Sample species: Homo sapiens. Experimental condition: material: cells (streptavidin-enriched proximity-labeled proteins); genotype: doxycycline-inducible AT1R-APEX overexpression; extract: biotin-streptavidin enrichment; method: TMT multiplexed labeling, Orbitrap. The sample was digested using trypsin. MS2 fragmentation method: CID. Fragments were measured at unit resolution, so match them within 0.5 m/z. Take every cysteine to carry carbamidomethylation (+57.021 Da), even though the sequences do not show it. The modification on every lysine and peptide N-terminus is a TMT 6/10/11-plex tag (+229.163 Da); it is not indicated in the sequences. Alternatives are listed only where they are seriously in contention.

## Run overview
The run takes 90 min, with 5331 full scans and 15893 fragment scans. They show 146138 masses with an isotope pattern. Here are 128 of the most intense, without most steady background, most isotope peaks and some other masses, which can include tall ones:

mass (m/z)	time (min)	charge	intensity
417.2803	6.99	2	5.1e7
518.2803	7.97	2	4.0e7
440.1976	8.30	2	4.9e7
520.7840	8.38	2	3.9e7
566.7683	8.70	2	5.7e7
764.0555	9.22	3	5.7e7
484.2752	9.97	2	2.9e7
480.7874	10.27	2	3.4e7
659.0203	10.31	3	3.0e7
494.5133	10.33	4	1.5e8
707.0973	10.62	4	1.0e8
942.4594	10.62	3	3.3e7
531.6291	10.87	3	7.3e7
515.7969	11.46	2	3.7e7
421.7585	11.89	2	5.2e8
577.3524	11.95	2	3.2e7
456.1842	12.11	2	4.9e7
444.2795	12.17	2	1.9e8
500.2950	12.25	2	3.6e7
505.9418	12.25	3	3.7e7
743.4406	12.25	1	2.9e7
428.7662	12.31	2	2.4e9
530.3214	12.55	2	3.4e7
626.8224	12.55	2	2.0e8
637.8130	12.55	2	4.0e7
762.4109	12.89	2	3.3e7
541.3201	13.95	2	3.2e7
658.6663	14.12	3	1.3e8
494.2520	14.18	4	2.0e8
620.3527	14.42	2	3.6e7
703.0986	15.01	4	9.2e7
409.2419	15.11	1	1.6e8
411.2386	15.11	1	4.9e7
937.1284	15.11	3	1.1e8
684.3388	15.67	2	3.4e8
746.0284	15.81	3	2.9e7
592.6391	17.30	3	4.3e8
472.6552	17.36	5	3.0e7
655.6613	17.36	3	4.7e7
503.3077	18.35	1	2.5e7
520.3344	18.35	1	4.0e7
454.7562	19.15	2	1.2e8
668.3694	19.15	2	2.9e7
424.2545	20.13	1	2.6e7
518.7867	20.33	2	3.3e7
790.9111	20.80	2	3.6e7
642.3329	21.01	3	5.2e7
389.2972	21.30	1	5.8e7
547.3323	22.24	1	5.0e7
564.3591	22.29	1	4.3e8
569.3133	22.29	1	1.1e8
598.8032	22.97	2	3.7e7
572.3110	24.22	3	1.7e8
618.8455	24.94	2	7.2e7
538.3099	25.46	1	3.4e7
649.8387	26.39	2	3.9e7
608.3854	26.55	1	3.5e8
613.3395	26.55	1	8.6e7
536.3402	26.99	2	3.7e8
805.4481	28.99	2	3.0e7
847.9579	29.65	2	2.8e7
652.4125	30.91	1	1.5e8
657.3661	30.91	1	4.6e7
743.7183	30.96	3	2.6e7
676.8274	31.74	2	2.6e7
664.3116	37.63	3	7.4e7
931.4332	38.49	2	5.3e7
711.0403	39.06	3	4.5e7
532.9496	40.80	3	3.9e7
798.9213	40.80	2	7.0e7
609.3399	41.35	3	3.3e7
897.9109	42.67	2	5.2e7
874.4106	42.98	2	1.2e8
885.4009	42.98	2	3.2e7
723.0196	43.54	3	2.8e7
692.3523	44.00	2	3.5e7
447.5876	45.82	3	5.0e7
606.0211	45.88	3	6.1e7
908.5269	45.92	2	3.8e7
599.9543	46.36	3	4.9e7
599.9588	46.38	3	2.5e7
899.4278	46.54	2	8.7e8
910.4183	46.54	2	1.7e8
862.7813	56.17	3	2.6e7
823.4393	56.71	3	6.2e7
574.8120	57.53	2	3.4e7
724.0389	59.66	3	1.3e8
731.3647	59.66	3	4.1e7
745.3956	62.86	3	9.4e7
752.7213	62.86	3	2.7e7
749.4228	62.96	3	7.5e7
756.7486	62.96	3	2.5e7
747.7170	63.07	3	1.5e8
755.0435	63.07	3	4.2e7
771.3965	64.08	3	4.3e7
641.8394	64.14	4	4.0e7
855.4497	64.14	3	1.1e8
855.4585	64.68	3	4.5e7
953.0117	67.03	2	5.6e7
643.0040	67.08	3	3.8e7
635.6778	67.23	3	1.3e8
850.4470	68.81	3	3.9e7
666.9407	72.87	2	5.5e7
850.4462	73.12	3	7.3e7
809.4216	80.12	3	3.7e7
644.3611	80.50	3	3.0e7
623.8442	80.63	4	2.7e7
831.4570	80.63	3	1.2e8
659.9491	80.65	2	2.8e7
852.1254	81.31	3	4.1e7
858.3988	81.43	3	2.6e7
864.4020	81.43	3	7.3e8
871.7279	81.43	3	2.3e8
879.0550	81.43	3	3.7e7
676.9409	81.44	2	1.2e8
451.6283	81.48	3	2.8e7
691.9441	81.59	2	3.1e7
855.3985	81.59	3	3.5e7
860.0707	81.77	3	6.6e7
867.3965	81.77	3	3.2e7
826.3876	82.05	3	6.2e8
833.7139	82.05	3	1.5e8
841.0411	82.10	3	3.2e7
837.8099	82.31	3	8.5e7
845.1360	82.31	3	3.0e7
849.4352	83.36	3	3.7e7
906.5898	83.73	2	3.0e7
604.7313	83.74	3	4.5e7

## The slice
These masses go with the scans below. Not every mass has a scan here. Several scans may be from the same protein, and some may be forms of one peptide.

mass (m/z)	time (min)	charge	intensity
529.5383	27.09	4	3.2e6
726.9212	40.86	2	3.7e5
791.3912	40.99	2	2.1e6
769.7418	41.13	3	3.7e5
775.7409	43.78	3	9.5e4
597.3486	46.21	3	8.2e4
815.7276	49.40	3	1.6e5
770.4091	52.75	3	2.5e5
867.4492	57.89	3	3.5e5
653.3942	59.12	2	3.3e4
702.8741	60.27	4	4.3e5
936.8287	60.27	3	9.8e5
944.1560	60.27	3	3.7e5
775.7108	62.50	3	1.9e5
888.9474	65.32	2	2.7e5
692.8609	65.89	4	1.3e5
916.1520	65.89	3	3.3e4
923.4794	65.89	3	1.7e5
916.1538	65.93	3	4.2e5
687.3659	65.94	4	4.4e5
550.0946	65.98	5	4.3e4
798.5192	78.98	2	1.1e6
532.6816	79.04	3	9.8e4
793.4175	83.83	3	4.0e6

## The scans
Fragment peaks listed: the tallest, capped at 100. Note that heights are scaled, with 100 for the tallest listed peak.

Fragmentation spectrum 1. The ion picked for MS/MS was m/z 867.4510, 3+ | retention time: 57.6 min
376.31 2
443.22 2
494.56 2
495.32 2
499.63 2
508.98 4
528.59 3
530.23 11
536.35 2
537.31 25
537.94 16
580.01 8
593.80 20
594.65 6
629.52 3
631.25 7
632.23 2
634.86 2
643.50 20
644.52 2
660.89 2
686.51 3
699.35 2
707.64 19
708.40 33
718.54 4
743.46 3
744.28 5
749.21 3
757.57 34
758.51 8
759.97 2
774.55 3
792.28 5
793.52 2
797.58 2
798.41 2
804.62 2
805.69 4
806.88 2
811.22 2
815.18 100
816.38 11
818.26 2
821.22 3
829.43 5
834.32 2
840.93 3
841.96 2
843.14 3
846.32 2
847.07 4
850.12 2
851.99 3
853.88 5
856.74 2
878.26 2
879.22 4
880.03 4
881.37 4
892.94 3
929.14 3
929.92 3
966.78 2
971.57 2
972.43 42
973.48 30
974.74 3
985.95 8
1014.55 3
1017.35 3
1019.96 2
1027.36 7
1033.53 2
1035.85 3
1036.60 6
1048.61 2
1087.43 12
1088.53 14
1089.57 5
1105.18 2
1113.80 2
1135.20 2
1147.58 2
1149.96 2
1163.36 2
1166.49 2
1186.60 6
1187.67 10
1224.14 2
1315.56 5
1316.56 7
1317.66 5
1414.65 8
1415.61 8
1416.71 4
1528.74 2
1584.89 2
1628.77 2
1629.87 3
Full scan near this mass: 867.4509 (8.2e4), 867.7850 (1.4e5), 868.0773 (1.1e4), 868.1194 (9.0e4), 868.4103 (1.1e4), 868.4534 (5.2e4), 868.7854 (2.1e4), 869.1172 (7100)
Labelled peaks: y4 530.23, y5 631.25, y6 744.28, y8 972.43, y9 1087.43, y11 1315.56, y14 1584.89, b8++ 537.31, b10++ 643.50, b12++ 757.57, b13 1628.77, b13++ 815.18, y10++ or b9++ 593.80, y12++ or b11++ 707.64, y5 M+1 632.23, y8 M+1 973.48
What it could be:
1. QYGTISHGIVEVDPMLTPEER	secure, 99%

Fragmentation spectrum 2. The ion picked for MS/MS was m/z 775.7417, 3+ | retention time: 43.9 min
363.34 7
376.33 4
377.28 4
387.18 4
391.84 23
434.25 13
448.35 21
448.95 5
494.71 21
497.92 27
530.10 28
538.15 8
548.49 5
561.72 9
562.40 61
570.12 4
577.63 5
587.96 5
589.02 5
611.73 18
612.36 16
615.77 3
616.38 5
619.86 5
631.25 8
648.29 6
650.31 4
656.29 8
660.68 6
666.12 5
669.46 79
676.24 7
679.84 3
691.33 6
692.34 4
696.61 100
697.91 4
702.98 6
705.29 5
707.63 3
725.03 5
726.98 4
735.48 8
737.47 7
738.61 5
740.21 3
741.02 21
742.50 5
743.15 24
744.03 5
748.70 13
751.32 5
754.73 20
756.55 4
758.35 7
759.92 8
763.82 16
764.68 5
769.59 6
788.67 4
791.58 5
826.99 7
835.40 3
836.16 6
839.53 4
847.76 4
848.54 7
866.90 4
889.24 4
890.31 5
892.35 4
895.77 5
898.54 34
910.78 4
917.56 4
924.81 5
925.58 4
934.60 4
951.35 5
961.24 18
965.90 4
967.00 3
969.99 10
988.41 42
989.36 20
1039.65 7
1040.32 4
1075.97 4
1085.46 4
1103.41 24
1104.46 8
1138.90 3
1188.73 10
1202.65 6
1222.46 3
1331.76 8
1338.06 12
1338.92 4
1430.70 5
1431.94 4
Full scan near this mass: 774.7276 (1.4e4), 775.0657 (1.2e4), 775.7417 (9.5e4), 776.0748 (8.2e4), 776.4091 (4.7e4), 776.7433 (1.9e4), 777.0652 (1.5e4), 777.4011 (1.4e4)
Labelled peaks: y4 530.10, y5 631.25, y8 988.41, y8++ 494.71, y9 1103.41, y10 1202.65, y12 1430.70, b6++ 391.84, b7++ 448.35, b8++ 497.92, b9++ 562.40, b10++ 611.73, b11++ 669.46, b15++ 898.54, y13-NH3++ or y13-H2O++ 763.82, y8 M+1 989.36, y9 M+1 1104.46
What it could be:
1. GTISHGIVEVDPM[Oxidation]LTPEER	secure, 99%

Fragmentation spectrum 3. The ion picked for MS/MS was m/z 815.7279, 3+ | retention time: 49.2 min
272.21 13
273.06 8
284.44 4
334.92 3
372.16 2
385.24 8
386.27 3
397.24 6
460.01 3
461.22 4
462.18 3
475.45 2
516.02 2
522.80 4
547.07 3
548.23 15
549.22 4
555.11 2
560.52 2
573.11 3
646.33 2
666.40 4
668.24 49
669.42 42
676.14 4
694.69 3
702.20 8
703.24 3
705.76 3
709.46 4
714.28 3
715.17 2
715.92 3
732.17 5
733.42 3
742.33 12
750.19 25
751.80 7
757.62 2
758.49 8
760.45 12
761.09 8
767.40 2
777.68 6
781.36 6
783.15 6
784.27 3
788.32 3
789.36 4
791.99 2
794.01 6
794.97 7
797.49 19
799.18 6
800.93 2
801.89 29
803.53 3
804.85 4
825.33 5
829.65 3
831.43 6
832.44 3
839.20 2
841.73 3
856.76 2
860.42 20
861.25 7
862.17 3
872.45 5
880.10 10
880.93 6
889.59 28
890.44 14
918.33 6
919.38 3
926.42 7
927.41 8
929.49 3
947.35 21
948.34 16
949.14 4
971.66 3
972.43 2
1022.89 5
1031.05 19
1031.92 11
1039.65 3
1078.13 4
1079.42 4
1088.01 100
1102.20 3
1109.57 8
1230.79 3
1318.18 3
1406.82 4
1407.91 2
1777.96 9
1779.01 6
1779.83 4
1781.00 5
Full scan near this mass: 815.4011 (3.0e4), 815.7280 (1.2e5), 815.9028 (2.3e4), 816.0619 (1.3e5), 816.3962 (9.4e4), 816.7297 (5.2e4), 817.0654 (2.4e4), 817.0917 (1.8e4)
Labelled peaks: y2 272.21, y3 385.24, y5 668.24, y6 797.49, y7 926.42, y8 1039.65, y12++ 750.19, b3 461.22, b4 548.23, b7 860.42, b8 947.35, b11++ 646.33, b13++ 760.45, b15 1777.96, b15++ 889.59, b17++ 1031.05, b4 M+1 549.22, b7 M+1 861.25, b15 M+1 1779.01
What it could be:
1. SGSSPSQSPCSDLEEPWLPR	secure, 99%

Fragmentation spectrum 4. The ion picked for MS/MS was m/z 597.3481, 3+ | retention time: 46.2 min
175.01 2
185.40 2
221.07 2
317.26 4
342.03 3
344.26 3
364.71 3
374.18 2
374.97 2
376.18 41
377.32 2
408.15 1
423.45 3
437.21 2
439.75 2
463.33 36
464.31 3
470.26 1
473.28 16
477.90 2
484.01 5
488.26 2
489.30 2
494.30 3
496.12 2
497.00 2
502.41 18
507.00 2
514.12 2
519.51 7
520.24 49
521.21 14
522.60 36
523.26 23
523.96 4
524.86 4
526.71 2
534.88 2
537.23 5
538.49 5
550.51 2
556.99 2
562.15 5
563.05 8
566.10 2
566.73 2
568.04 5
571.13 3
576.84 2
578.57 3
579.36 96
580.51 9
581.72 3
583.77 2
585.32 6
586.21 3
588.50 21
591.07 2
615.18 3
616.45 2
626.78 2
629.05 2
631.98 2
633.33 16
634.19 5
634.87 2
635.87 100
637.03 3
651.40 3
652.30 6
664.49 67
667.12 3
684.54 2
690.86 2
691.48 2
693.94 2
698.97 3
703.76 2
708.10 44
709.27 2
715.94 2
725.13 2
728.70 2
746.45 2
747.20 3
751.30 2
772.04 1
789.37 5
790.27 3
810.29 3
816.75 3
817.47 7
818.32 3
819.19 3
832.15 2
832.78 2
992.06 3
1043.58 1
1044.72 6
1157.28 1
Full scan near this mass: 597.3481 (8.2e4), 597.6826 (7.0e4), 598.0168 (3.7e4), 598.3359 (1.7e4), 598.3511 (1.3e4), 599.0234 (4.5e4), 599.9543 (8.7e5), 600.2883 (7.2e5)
Labelled peaks: y1 376.18, y2 463.33, y3 520.24, y4 633.33, b6++ 473.28, b7++ 522.60, b8++ 579.36, b9++ 635.87, b10++ 664.49, b11++ 708.10, y1 M+1 377.32, y3 M+1 521.21, y4 M+1 634.19
What it could be:
1. EESEQIVLIGSK	secure, 99%

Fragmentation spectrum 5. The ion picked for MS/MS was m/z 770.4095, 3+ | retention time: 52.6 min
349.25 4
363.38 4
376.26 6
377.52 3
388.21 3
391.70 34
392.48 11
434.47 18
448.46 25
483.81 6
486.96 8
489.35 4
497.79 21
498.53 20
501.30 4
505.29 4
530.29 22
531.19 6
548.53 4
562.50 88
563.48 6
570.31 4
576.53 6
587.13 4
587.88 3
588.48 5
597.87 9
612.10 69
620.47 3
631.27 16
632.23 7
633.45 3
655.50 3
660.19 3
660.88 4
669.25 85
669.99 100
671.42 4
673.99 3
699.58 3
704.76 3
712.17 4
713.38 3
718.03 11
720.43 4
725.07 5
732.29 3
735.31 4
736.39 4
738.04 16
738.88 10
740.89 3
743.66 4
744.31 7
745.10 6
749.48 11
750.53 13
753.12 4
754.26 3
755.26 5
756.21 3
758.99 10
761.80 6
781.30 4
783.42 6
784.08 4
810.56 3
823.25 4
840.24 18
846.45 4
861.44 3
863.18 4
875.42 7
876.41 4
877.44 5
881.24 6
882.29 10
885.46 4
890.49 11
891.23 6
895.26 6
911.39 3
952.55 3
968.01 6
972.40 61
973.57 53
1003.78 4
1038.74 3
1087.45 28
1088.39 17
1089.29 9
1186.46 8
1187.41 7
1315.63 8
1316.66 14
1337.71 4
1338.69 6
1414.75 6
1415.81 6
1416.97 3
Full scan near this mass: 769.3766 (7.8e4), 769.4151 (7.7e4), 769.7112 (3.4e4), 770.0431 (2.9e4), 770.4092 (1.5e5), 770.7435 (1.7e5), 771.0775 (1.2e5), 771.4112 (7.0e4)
Relative to scan 2, this peptide measures about 16.00 Da lighter. Shared peaks include scan 2's b6++, b7++, b8++, b9++, b10++, b11++, y4 and y5. Shifted by that mass, divided by the ion's charge: scan 2's b15++ to 890.49, y8 to 972.40, y8++ to 486.96, y9 to 1087.45, y10 to 1186.46.
Labelled peaks: y4 530.29, y5 631.27, y6 744.31, y7 875.42, y8 972.40, y8++ 486.96, y9 1087.45, y10 1186.46, y11 1315.63, y12 1414.75, y15++ 861.44, b2 388.21, b3 501.30, b6++ 391.70, b7++ 448.46, b8++ 497.79, b9++ 562.50, b10++ 612.10, b11 1337.71, b11++ 669.25, b12++ 718.03, b14++ 840.24, b15++ 890.49, b4-H2O 570.31, b7-H2O 877.44, y4 M+1 531.19, y5 M+1 632.23, y7 M+1 876.41, y9 M+1 1088.39, y10 M+1 1187.41, y12 M+1 1415.81
What it could be:
1. GTISHGIVEVDPMLTPEER	secure, 99%

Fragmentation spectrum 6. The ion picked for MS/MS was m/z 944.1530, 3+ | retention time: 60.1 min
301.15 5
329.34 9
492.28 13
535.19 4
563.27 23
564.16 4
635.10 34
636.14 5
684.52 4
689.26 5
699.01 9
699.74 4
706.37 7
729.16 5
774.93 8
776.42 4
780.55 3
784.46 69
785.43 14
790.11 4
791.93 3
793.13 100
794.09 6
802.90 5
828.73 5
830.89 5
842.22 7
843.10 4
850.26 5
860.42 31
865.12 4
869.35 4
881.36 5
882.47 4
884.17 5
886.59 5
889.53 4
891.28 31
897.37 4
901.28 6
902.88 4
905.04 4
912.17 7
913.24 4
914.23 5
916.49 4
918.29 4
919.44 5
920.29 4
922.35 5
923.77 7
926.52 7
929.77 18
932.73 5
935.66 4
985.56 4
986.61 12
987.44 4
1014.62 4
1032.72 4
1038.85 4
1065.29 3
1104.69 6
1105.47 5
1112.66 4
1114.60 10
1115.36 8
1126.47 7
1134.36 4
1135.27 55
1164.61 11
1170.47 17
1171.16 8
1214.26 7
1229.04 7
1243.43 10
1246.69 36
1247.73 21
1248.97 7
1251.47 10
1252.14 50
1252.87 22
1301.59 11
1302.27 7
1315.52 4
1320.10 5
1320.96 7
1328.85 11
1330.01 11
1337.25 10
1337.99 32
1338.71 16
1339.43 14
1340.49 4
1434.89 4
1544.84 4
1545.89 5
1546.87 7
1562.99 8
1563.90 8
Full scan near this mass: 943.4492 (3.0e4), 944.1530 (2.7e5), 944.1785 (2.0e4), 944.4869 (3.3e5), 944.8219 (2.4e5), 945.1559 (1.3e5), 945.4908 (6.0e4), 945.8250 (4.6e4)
Labelled peaks: y8 860.42, y22++ 1170.47, y23++ 1251.47, b1 329.34, b2 492.28, b3 563.27, b7 919.44, b8 1032.72, b10++ 635.10, b11++ 699.01, b19++ 1114.60, b23++ 1328.85, a1 301.15, b3 M+1 564.16, b7 M+1 920.29
What it could be:
1. VYAPASTLVDQPYANEGTVVVTER and a sodium ion in place of a proton (+21.982 Da), position not fixed by the fragments	uncertain, 40%

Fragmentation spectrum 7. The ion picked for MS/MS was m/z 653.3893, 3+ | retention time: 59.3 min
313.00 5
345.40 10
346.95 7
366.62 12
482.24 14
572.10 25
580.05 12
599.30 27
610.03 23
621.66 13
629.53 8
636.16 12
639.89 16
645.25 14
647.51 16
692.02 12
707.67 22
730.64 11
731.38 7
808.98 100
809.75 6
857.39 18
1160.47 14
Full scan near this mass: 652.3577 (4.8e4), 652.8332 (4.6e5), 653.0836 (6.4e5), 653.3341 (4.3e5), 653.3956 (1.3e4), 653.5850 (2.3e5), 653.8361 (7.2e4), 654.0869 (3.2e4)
Labelled peaks: no ion series assigned
What it could be: unknown

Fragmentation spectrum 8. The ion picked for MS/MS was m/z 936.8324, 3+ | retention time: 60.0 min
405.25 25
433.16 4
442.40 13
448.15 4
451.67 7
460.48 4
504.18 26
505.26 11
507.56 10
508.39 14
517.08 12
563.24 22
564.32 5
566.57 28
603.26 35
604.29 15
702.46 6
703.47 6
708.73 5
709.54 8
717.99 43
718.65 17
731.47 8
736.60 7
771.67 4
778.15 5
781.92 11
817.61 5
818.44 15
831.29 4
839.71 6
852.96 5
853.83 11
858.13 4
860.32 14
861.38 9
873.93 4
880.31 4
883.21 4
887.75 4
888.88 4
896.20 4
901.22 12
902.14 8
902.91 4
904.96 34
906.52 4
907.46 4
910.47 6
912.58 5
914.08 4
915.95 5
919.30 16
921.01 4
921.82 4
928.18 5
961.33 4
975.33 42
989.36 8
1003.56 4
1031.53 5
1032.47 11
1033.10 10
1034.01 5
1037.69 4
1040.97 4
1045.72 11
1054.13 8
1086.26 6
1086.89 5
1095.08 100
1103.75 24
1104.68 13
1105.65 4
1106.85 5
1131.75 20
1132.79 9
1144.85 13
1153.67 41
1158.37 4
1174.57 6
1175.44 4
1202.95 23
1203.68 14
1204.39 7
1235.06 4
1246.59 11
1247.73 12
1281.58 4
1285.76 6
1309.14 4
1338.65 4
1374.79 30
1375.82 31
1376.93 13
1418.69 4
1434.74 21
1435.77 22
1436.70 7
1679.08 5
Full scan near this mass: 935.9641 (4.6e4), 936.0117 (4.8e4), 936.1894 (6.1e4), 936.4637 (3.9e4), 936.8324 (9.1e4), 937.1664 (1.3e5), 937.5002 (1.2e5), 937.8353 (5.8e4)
Labelled peaks: y3 405.25, y4 504.18, y5 603.26, y6 702.46, y8 860.32, y9 989.36, y11 1174.57, y13 1434.74, y13++ 717.99, y14++ 781.92, y16++ 888.88, b3 563.24, b5 731.47, b6 818.44, b7 919.30, b8 1032.47, b9 1131.75, b9++ 566.57, b10 1246.59, b11 1374.79, b12++ 736.60, b14++ 853.83, b15++ 910.47, b16++ 975.33, b17++ 1003.56, b18++ 1054.13, b21++ 1202.95, b19++ or y10 1103.75, y4 M+1 505.26, b3 M+1 564.32, y5 M+1 604.29, y8 M+1 861.38, b9 M+1 1132.79, y11 M+1 1175.44, b11 M+1 1375.82, y13 M+1 1435.77
What it could be:
1. VYAPASTLVDQPYANEGTVVVTER	secure, 99%

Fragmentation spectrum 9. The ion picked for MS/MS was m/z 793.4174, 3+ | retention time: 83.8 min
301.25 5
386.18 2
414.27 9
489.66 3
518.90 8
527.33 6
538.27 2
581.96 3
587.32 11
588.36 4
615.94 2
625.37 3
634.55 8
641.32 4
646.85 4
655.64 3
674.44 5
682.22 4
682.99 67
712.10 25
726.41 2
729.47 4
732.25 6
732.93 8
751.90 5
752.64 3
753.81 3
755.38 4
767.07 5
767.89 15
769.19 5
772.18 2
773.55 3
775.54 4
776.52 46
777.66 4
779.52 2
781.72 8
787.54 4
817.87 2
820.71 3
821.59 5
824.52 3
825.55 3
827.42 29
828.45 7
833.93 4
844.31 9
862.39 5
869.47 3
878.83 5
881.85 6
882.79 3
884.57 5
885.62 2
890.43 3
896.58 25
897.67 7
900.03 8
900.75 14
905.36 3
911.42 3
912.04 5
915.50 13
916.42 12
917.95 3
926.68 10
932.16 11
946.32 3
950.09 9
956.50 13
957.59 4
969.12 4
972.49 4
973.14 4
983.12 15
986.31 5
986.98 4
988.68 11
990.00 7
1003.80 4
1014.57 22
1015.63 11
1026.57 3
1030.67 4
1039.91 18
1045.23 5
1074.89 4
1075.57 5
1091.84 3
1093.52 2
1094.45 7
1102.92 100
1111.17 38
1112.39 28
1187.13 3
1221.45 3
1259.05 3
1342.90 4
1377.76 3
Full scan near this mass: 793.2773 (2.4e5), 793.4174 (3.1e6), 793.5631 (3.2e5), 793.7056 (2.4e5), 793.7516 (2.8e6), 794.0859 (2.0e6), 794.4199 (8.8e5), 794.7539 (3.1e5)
Labelled peaks: y5 587.32, y8 844.31, y9 915.50, y10 1014.57, y14++ 712.10, y15++ 776.52, y16++ 833.93, y17++ 869.47, y18++ 926.68, y19++ 983.12, y20++ 1039.91, b1 301.25, b2 414.27, b3 527.33, b4 641.32, b6 827.42, b7 956.50, b11++ 682.99, b16++ 896.58, b17++ 932.16, b18++ 988.68, b20++ 1102.92, y5 M+1 588.36, b6 M+1 828.45, b7 M+1 957.59, y10 M+1 1015.63
What it could be:
1. ALINADELASDVAGAEALLDR plus a sodium ion in place of a proton (+21.982 Da), site not determined	probable, 90%

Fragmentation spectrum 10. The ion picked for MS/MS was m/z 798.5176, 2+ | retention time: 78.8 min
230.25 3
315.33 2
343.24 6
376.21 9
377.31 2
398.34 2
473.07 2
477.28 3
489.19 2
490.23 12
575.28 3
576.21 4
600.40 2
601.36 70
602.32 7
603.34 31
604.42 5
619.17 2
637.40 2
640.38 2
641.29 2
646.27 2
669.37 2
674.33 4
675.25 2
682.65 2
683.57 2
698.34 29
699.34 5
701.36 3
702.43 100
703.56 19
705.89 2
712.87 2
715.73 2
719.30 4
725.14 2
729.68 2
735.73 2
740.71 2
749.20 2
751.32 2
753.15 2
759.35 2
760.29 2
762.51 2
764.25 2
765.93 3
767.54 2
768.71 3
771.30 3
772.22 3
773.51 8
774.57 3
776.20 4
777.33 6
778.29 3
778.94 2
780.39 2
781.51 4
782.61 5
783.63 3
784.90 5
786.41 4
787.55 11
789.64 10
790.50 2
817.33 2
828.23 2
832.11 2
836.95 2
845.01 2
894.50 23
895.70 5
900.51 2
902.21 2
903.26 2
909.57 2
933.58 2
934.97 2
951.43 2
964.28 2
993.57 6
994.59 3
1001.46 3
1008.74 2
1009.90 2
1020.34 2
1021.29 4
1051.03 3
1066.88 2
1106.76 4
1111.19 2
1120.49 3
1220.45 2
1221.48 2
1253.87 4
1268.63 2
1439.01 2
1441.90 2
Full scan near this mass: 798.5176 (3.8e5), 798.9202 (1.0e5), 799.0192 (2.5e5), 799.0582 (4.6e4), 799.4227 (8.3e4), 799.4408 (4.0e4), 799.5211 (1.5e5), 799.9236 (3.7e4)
Labelled peaks: y1 376.21, y3 601.36, y4 698.34, y6 894.50, y7 993.57, y8 1106.76, y9 1253.87, b1 343.24, b2 490.23, b3 603.34, b4 702.43, a1 315.33, a3 575.28, a4 674.33, a5 773.51, precursor-H2O++ 789.64, y1 M+1 377.31, y3 M+1 602.32, b3 M+1 604.42, y4 M+1 699.34, b4 M+1 703.56, y6 M+1 895.70, y7 M+1 994.59
What it could be:
1. LFLVVPPPQK	secure, 99%

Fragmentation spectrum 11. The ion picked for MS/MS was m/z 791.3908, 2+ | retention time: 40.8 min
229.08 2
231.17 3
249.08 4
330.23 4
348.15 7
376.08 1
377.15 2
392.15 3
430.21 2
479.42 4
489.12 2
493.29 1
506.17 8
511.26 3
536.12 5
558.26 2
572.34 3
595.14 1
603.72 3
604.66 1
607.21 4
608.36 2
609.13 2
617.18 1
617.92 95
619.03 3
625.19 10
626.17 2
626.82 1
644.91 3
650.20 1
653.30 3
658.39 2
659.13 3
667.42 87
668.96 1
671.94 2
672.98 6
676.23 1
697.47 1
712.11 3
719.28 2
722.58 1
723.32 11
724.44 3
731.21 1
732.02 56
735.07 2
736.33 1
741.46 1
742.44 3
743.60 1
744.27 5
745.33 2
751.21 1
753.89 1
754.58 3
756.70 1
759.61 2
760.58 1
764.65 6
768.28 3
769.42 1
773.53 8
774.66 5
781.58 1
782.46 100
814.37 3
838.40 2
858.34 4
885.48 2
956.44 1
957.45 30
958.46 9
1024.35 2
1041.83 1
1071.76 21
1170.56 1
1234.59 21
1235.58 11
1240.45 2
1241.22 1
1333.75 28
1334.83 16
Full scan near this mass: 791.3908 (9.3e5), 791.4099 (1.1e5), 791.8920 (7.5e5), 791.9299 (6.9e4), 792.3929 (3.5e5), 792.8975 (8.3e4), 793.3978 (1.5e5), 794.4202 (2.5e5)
Labelled peaks: y2 249.08, y3 348.15, y4 511.26, y5 625.19, y7 838.40, b3 558.26, b4 744.27, b5 858.34, b6 957.45, b7 1071.76, b8 1234.59, b9 1333.75, y2-H2O 231.17, y3-H2O 330.23, y5-H2O 607.21, precursor-H2O++ 782.46, y5 M+1 626.17, b4 M+1 745.33, b6 M+1 958.46, b8 M+1 1235.58, b9 M+1 1334.83
What it could be:
1. AEQWNVNYVET	secure, 99%

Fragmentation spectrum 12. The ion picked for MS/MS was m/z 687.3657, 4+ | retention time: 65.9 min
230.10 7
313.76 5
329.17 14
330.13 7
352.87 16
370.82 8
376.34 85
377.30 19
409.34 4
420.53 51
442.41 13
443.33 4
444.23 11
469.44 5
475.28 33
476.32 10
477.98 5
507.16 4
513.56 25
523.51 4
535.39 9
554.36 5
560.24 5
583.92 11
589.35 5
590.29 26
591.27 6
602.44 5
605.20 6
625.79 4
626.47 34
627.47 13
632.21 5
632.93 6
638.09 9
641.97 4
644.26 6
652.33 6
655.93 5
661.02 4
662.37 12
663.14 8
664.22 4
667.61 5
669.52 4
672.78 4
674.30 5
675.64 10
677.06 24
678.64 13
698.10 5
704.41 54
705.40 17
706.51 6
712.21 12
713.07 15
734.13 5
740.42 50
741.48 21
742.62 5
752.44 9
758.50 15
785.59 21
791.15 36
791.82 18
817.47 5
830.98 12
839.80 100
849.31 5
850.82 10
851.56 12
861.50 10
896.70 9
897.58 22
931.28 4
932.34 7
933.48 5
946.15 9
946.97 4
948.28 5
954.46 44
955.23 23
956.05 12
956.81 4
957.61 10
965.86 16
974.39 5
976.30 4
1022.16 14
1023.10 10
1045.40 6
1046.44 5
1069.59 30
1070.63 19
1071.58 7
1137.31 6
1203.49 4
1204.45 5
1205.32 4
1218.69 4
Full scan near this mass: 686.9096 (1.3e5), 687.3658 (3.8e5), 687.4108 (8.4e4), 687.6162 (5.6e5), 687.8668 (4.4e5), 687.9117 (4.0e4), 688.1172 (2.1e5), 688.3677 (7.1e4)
Labelled peaks: y1 376.34, y2 475.28, y3 590.29, y4 704.41, y4++ 352.87, y5 817.47, y9++ 662.37, y12++ 791.15, y13++ 839.80, b1 329.17, b2 442.41, b4 626.47, b5 740.42, b6++ 420.53, b8 1069.59, b11++ 677.06, b14++ 850.82, b16++ 965.86, b17++ 1022.16, y15++ or b7 954.46, y1 M+1 377.30, b2 M+1 443.33, y2 M+1 476.32, y3 M+1 591.27, b4 M+1 627.47, y4 M+1 705.40, b5 M+1 741.48, b8 M+1 1070.63
What it could be:
1. VIAINVDDPDAANYNDINDVK	secure, 99%

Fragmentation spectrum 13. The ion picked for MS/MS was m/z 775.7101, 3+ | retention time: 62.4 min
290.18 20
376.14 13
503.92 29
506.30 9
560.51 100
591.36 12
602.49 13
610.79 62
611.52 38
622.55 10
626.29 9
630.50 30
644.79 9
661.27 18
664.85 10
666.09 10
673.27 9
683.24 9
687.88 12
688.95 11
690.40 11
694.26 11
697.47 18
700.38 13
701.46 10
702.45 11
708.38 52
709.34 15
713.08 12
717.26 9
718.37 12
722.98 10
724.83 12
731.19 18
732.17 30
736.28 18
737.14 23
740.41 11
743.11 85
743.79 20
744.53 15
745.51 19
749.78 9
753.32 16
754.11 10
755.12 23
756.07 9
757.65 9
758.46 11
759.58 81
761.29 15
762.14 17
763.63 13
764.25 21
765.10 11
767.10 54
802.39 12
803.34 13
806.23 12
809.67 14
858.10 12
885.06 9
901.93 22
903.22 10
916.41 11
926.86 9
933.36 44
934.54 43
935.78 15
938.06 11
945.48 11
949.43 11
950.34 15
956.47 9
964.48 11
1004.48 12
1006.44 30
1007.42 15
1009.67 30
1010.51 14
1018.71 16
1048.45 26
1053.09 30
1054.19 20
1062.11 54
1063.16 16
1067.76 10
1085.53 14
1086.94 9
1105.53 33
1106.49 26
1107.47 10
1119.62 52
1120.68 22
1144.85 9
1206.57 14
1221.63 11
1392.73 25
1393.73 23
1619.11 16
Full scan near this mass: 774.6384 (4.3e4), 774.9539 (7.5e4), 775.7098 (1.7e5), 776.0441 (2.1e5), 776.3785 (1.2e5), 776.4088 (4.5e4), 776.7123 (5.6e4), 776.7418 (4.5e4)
Labelled peaks: y3 290.18, y7 708.38, y9 933.36, y10 1048.45, y11 1105.53, y12 1206.57, b5 802.39, b6 949.43, b7 1006.44, b8 1119.62, b8++ 560.51, b11 1392.73, b12++ 745.51, b13++ 809.67, b14++ 858.10, b15++ 901.93, b17++ 1018.71, b18++ 1062.11, y9-NH3 916.41, b11-H2O++ 687.88, b17-H2O++ 1009.67, b18-H2O++ 1053.09, y7 M+1 709.34, b7 M+1 1007.42, y11 M+1 1106.49, b8 M+1 1120.68, b11 M+1 1393.73
What it could be:
1. DLQSEFGITGDPQPSSFSPS	probable, 90%

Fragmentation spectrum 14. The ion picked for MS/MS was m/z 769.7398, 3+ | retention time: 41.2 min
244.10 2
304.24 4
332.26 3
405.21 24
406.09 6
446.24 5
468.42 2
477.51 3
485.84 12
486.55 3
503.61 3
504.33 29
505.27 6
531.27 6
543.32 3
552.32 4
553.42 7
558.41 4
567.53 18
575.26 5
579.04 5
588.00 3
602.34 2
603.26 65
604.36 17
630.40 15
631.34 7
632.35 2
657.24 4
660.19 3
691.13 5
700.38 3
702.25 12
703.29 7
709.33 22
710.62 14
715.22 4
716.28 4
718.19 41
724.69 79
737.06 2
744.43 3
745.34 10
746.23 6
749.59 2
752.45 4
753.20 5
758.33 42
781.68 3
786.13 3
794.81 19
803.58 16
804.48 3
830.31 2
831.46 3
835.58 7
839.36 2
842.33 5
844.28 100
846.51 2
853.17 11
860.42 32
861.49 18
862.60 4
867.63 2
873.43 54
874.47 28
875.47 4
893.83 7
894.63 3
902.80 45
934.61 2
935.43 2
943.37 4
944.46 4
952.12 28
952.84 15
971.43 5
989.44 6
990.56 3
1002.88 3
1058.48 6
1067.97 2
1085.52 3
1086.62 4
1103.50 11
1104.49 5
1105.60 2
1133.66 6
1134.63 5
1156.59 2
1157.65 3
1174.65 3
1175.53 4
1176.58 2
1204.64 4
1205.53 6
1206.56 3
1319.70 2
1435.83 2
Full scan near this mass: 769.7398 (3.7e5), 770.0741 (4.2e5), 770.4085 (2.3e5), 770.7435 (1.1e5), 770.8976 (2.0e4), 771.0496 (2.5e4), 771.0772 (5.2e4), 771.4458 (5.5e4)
Against scan 8, the neutral mass is about 501.28 Da lighter. Shared peaks include scan 8's y3, y4, y5, y6, y8, y9, y11 and y13++. Moved by the same mass, divided by the ion's charge: scan 8's b8 to 531.27 (b3 here), b9 to 630.40 (b4 here), b10 to 745.34 (b5 here), b11 to 873.43 (b6 here), b12++ to 485.84 (b7++ here).
Labelled peaks: y2 304.24, y3 405.21, y4 504.33, y5 603.26, y6 702.25, y8 860.42, y9 989.44, y10 1103.50, y10++ 552.32, y11 1174.65, y13++ 718.19, y15++ 839.36, b3 531.27, b4 630.40, b5 745.34, b6 873.43, b7++ 485.84, b8 1133.66, b8++ 567.53, b9 1204.64, b11++ 724.69, b13++ 803.58, b14++ 853.17, b15++ 902.80, b16++ 952.12, y10-H2O 1085.52, y11-H2O 1156.59, y13-NH3++ or y13-H2O++ 709.33, b13-H2O++ or b13-NH3++ 794.81, y3 M+1 406.09, y4 M+1 505.27, y5 M+1 604.36, b4 M+1 631.34, y6 M+1 703.29, b5 M+1 746.23, y8 M+1 861.49, b6 M+1 874.47, y9 M+1 990.56, y10 M+1 1104.49, b8 M+1 1134.63
What it could be:
1. STLVDQPYANEGTVVVTER	secure, 99%

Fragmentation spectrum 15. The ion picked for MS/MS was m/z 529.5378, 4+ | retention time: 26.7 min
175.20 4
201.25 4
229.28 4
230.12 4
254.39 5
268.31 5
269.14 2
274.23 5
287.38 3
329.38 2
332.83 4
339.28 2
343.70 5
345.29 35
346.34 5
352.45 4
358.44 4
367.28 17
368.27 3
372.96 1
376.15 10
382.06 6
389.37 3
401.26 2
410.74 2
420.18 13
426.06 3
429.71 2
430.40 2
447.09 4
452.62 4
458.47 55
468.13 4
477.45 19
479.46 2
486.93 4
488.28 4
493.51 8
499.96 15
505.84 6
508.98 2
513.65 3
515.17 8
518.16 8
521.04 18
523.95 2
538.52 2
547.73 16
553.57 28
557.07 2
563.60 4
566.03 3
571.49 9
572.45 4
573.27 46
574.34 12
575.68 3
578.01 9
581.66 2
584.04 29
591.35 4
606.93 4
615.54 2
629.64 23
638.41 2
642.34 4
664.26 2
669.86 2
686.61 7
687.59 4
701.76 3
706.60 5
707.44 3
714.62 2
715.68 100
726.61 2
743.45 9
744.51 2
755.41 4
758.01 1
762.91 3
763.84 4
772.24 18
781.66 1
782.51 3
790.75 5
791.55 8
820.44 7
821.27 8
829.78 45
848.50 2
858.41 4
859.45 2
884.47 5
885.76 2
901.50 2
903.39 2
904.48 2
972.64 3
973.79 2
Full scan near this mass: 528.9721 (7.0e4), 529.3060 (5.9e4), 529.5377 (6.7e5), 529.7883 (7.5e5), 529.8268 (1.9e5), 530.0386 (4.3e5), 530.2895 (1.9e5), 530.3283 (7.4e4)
Labelled peaks: no ion series assigned
What it could be: not identified

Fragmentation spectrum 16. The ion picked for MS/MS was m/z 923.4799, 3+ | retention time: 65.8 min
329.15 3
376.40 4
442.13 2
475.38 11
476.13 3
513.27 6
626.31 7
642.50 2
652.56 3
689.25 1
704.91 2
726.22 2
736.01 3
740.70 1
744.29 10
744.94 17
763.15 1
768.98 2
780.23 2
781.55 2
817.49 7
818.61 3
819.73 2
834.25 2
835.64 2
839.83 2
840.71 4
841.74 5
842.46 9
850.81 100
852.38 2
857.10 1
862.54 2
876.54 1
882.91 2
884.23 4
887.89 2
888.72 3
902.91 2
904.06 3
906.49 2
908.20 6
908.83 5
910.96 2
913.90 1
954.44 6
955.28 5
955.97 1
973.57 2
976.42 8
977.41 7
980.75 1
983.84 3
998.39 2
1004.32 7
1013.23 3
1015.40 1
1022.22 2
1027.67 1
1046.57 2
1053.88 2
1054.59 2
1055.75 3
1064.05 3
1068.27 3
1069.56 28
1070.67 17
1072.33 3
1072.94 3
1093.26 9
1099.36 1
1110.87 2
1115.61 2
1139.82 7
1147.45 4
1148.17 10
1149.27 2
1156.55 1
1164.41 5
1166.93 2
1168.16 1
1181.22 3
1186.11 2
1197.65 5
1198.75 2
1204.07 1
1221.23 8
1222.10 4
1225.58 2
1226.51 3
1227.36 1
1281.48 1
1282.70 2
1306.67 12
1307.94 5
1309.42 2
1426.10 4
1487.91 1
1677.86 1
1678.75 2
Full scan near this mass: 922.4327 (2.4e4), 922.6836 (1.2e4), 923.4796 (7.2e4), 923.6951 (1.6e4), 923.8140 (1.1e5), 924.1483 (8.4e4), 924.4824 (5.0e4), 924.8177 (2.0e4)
Against scan 12, the neutral mass is about 21.98 Da heavier. The peaks in common include scan 12's b1, b2, b4, b8, y2 and y5. Shifted by that mass, divided by the ion's charge: scan 12's b16++ to 976.42.
Labelled peaks: y2 475.38, y5 817.49, y11++ 744.29, b1 329.15, b2 442.13, b3 513.27, b4 626.31, b8 1069.56, b16++ 976.42, b19++ 1147.45, b14++ or y13++ 850.81, y5 M+1 818.61, b8 M+1 1070.67
What it could be:
1. VIAINVDDPDAANYNDINDVK plus a sodium ion in place of a proton (+21.982 Da), site not determined	probable, 90%

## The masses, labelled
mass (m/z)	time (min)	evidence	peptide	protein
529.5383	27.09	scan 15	unassigned	-
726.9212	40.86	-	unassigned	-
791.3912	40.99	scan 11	AEQWNVNYVET	RALA
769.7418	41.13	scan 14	STLVDQPYANEGTVVVTER	DSG2
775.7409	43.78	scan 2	GTISHGIVEVDPM[Oxidation]LTPEER	APLP2
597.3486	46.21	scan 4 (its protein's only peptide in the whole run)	EESEQIVLIGSK	SYK (rests on one peptide)
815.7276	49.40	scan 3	SGSSPSQSPCSDLEEPWLPR	NHSL1
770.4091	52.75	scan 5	GTISHGIVEVDPMLTPEER	APLP2
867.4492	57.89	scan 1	QYGTISHGIVEVDPMLTPEER	APLP2
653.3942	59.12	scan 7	unassigned	-
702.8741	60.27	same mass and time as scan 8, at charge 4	VYAPASTLVDQPYANEGTVVVTER	DSG2
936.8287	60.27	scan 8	VYAPASTLVDQPYANEGTVVVTER	DSG2
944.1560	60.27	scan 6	VYAPASTLVDQPYANEGTVVVTER with a sodium ion in place of a proton (+21.982 Da) (unlocalised) (only a guess)	DSG2, if the peptide is right
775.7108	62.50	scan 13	DLQSEFGITGDPQPSSFSPS	TNKS1BP1
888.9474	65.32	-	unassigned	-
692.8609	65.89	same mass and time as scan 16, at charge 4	VIAINVDDPDAANYNDINDVK with a sodium ion in place of a proton (+21.982 Da); the site is not settled	PPA1
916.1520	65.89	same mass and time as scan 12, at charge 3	VIAINVDDPDAANYNDINDVK	PPA1
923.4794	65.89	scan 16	VIAINVDDPDAANYNDINDVK, carrying a sodium ion in place of a proton (+21.982 Da) at an undetermined site	PPA1
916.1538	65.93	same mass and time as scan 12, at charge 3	VIAINVDDPDAANYNDINDVK	PPA1
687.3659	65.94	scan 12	VIAINVDDPDAANYNDINDVK	PPA1
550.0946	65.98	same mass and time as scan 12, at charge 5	VIAINVDDPDAANYNDINDVK	PPA1
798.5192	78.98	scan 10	LFLVVPPPQK	NHSL1
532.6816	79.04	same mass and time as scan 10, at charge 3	LFLVVPPPQK	NHSL1
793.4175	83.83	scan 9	ALINADELASDVAGAEALLDR plus a sodium ion in place of a proton (+21.982 Da), site not determined	SPTAN1

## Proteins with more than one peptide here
- Scans 1, 2 and 5: 2 peptides of Amyloid beta precursor like protein 2 (APLP2, Q06481). These scans cover residues 720-740 of its 763 residues.
- Scans 3 and 10: 2 peptides of NHS-like protein 1 (NHSL1, Q5SYE7). These scans cover residues 720-739 and 1205-1214 of its 1610 residues.
- Scans 8 and 14: 2 peptides of Desmoglein-2 (DSG2, Q14126). These scans cover residues 967-990 of its 1118 residues. Scan 6 may belong here too.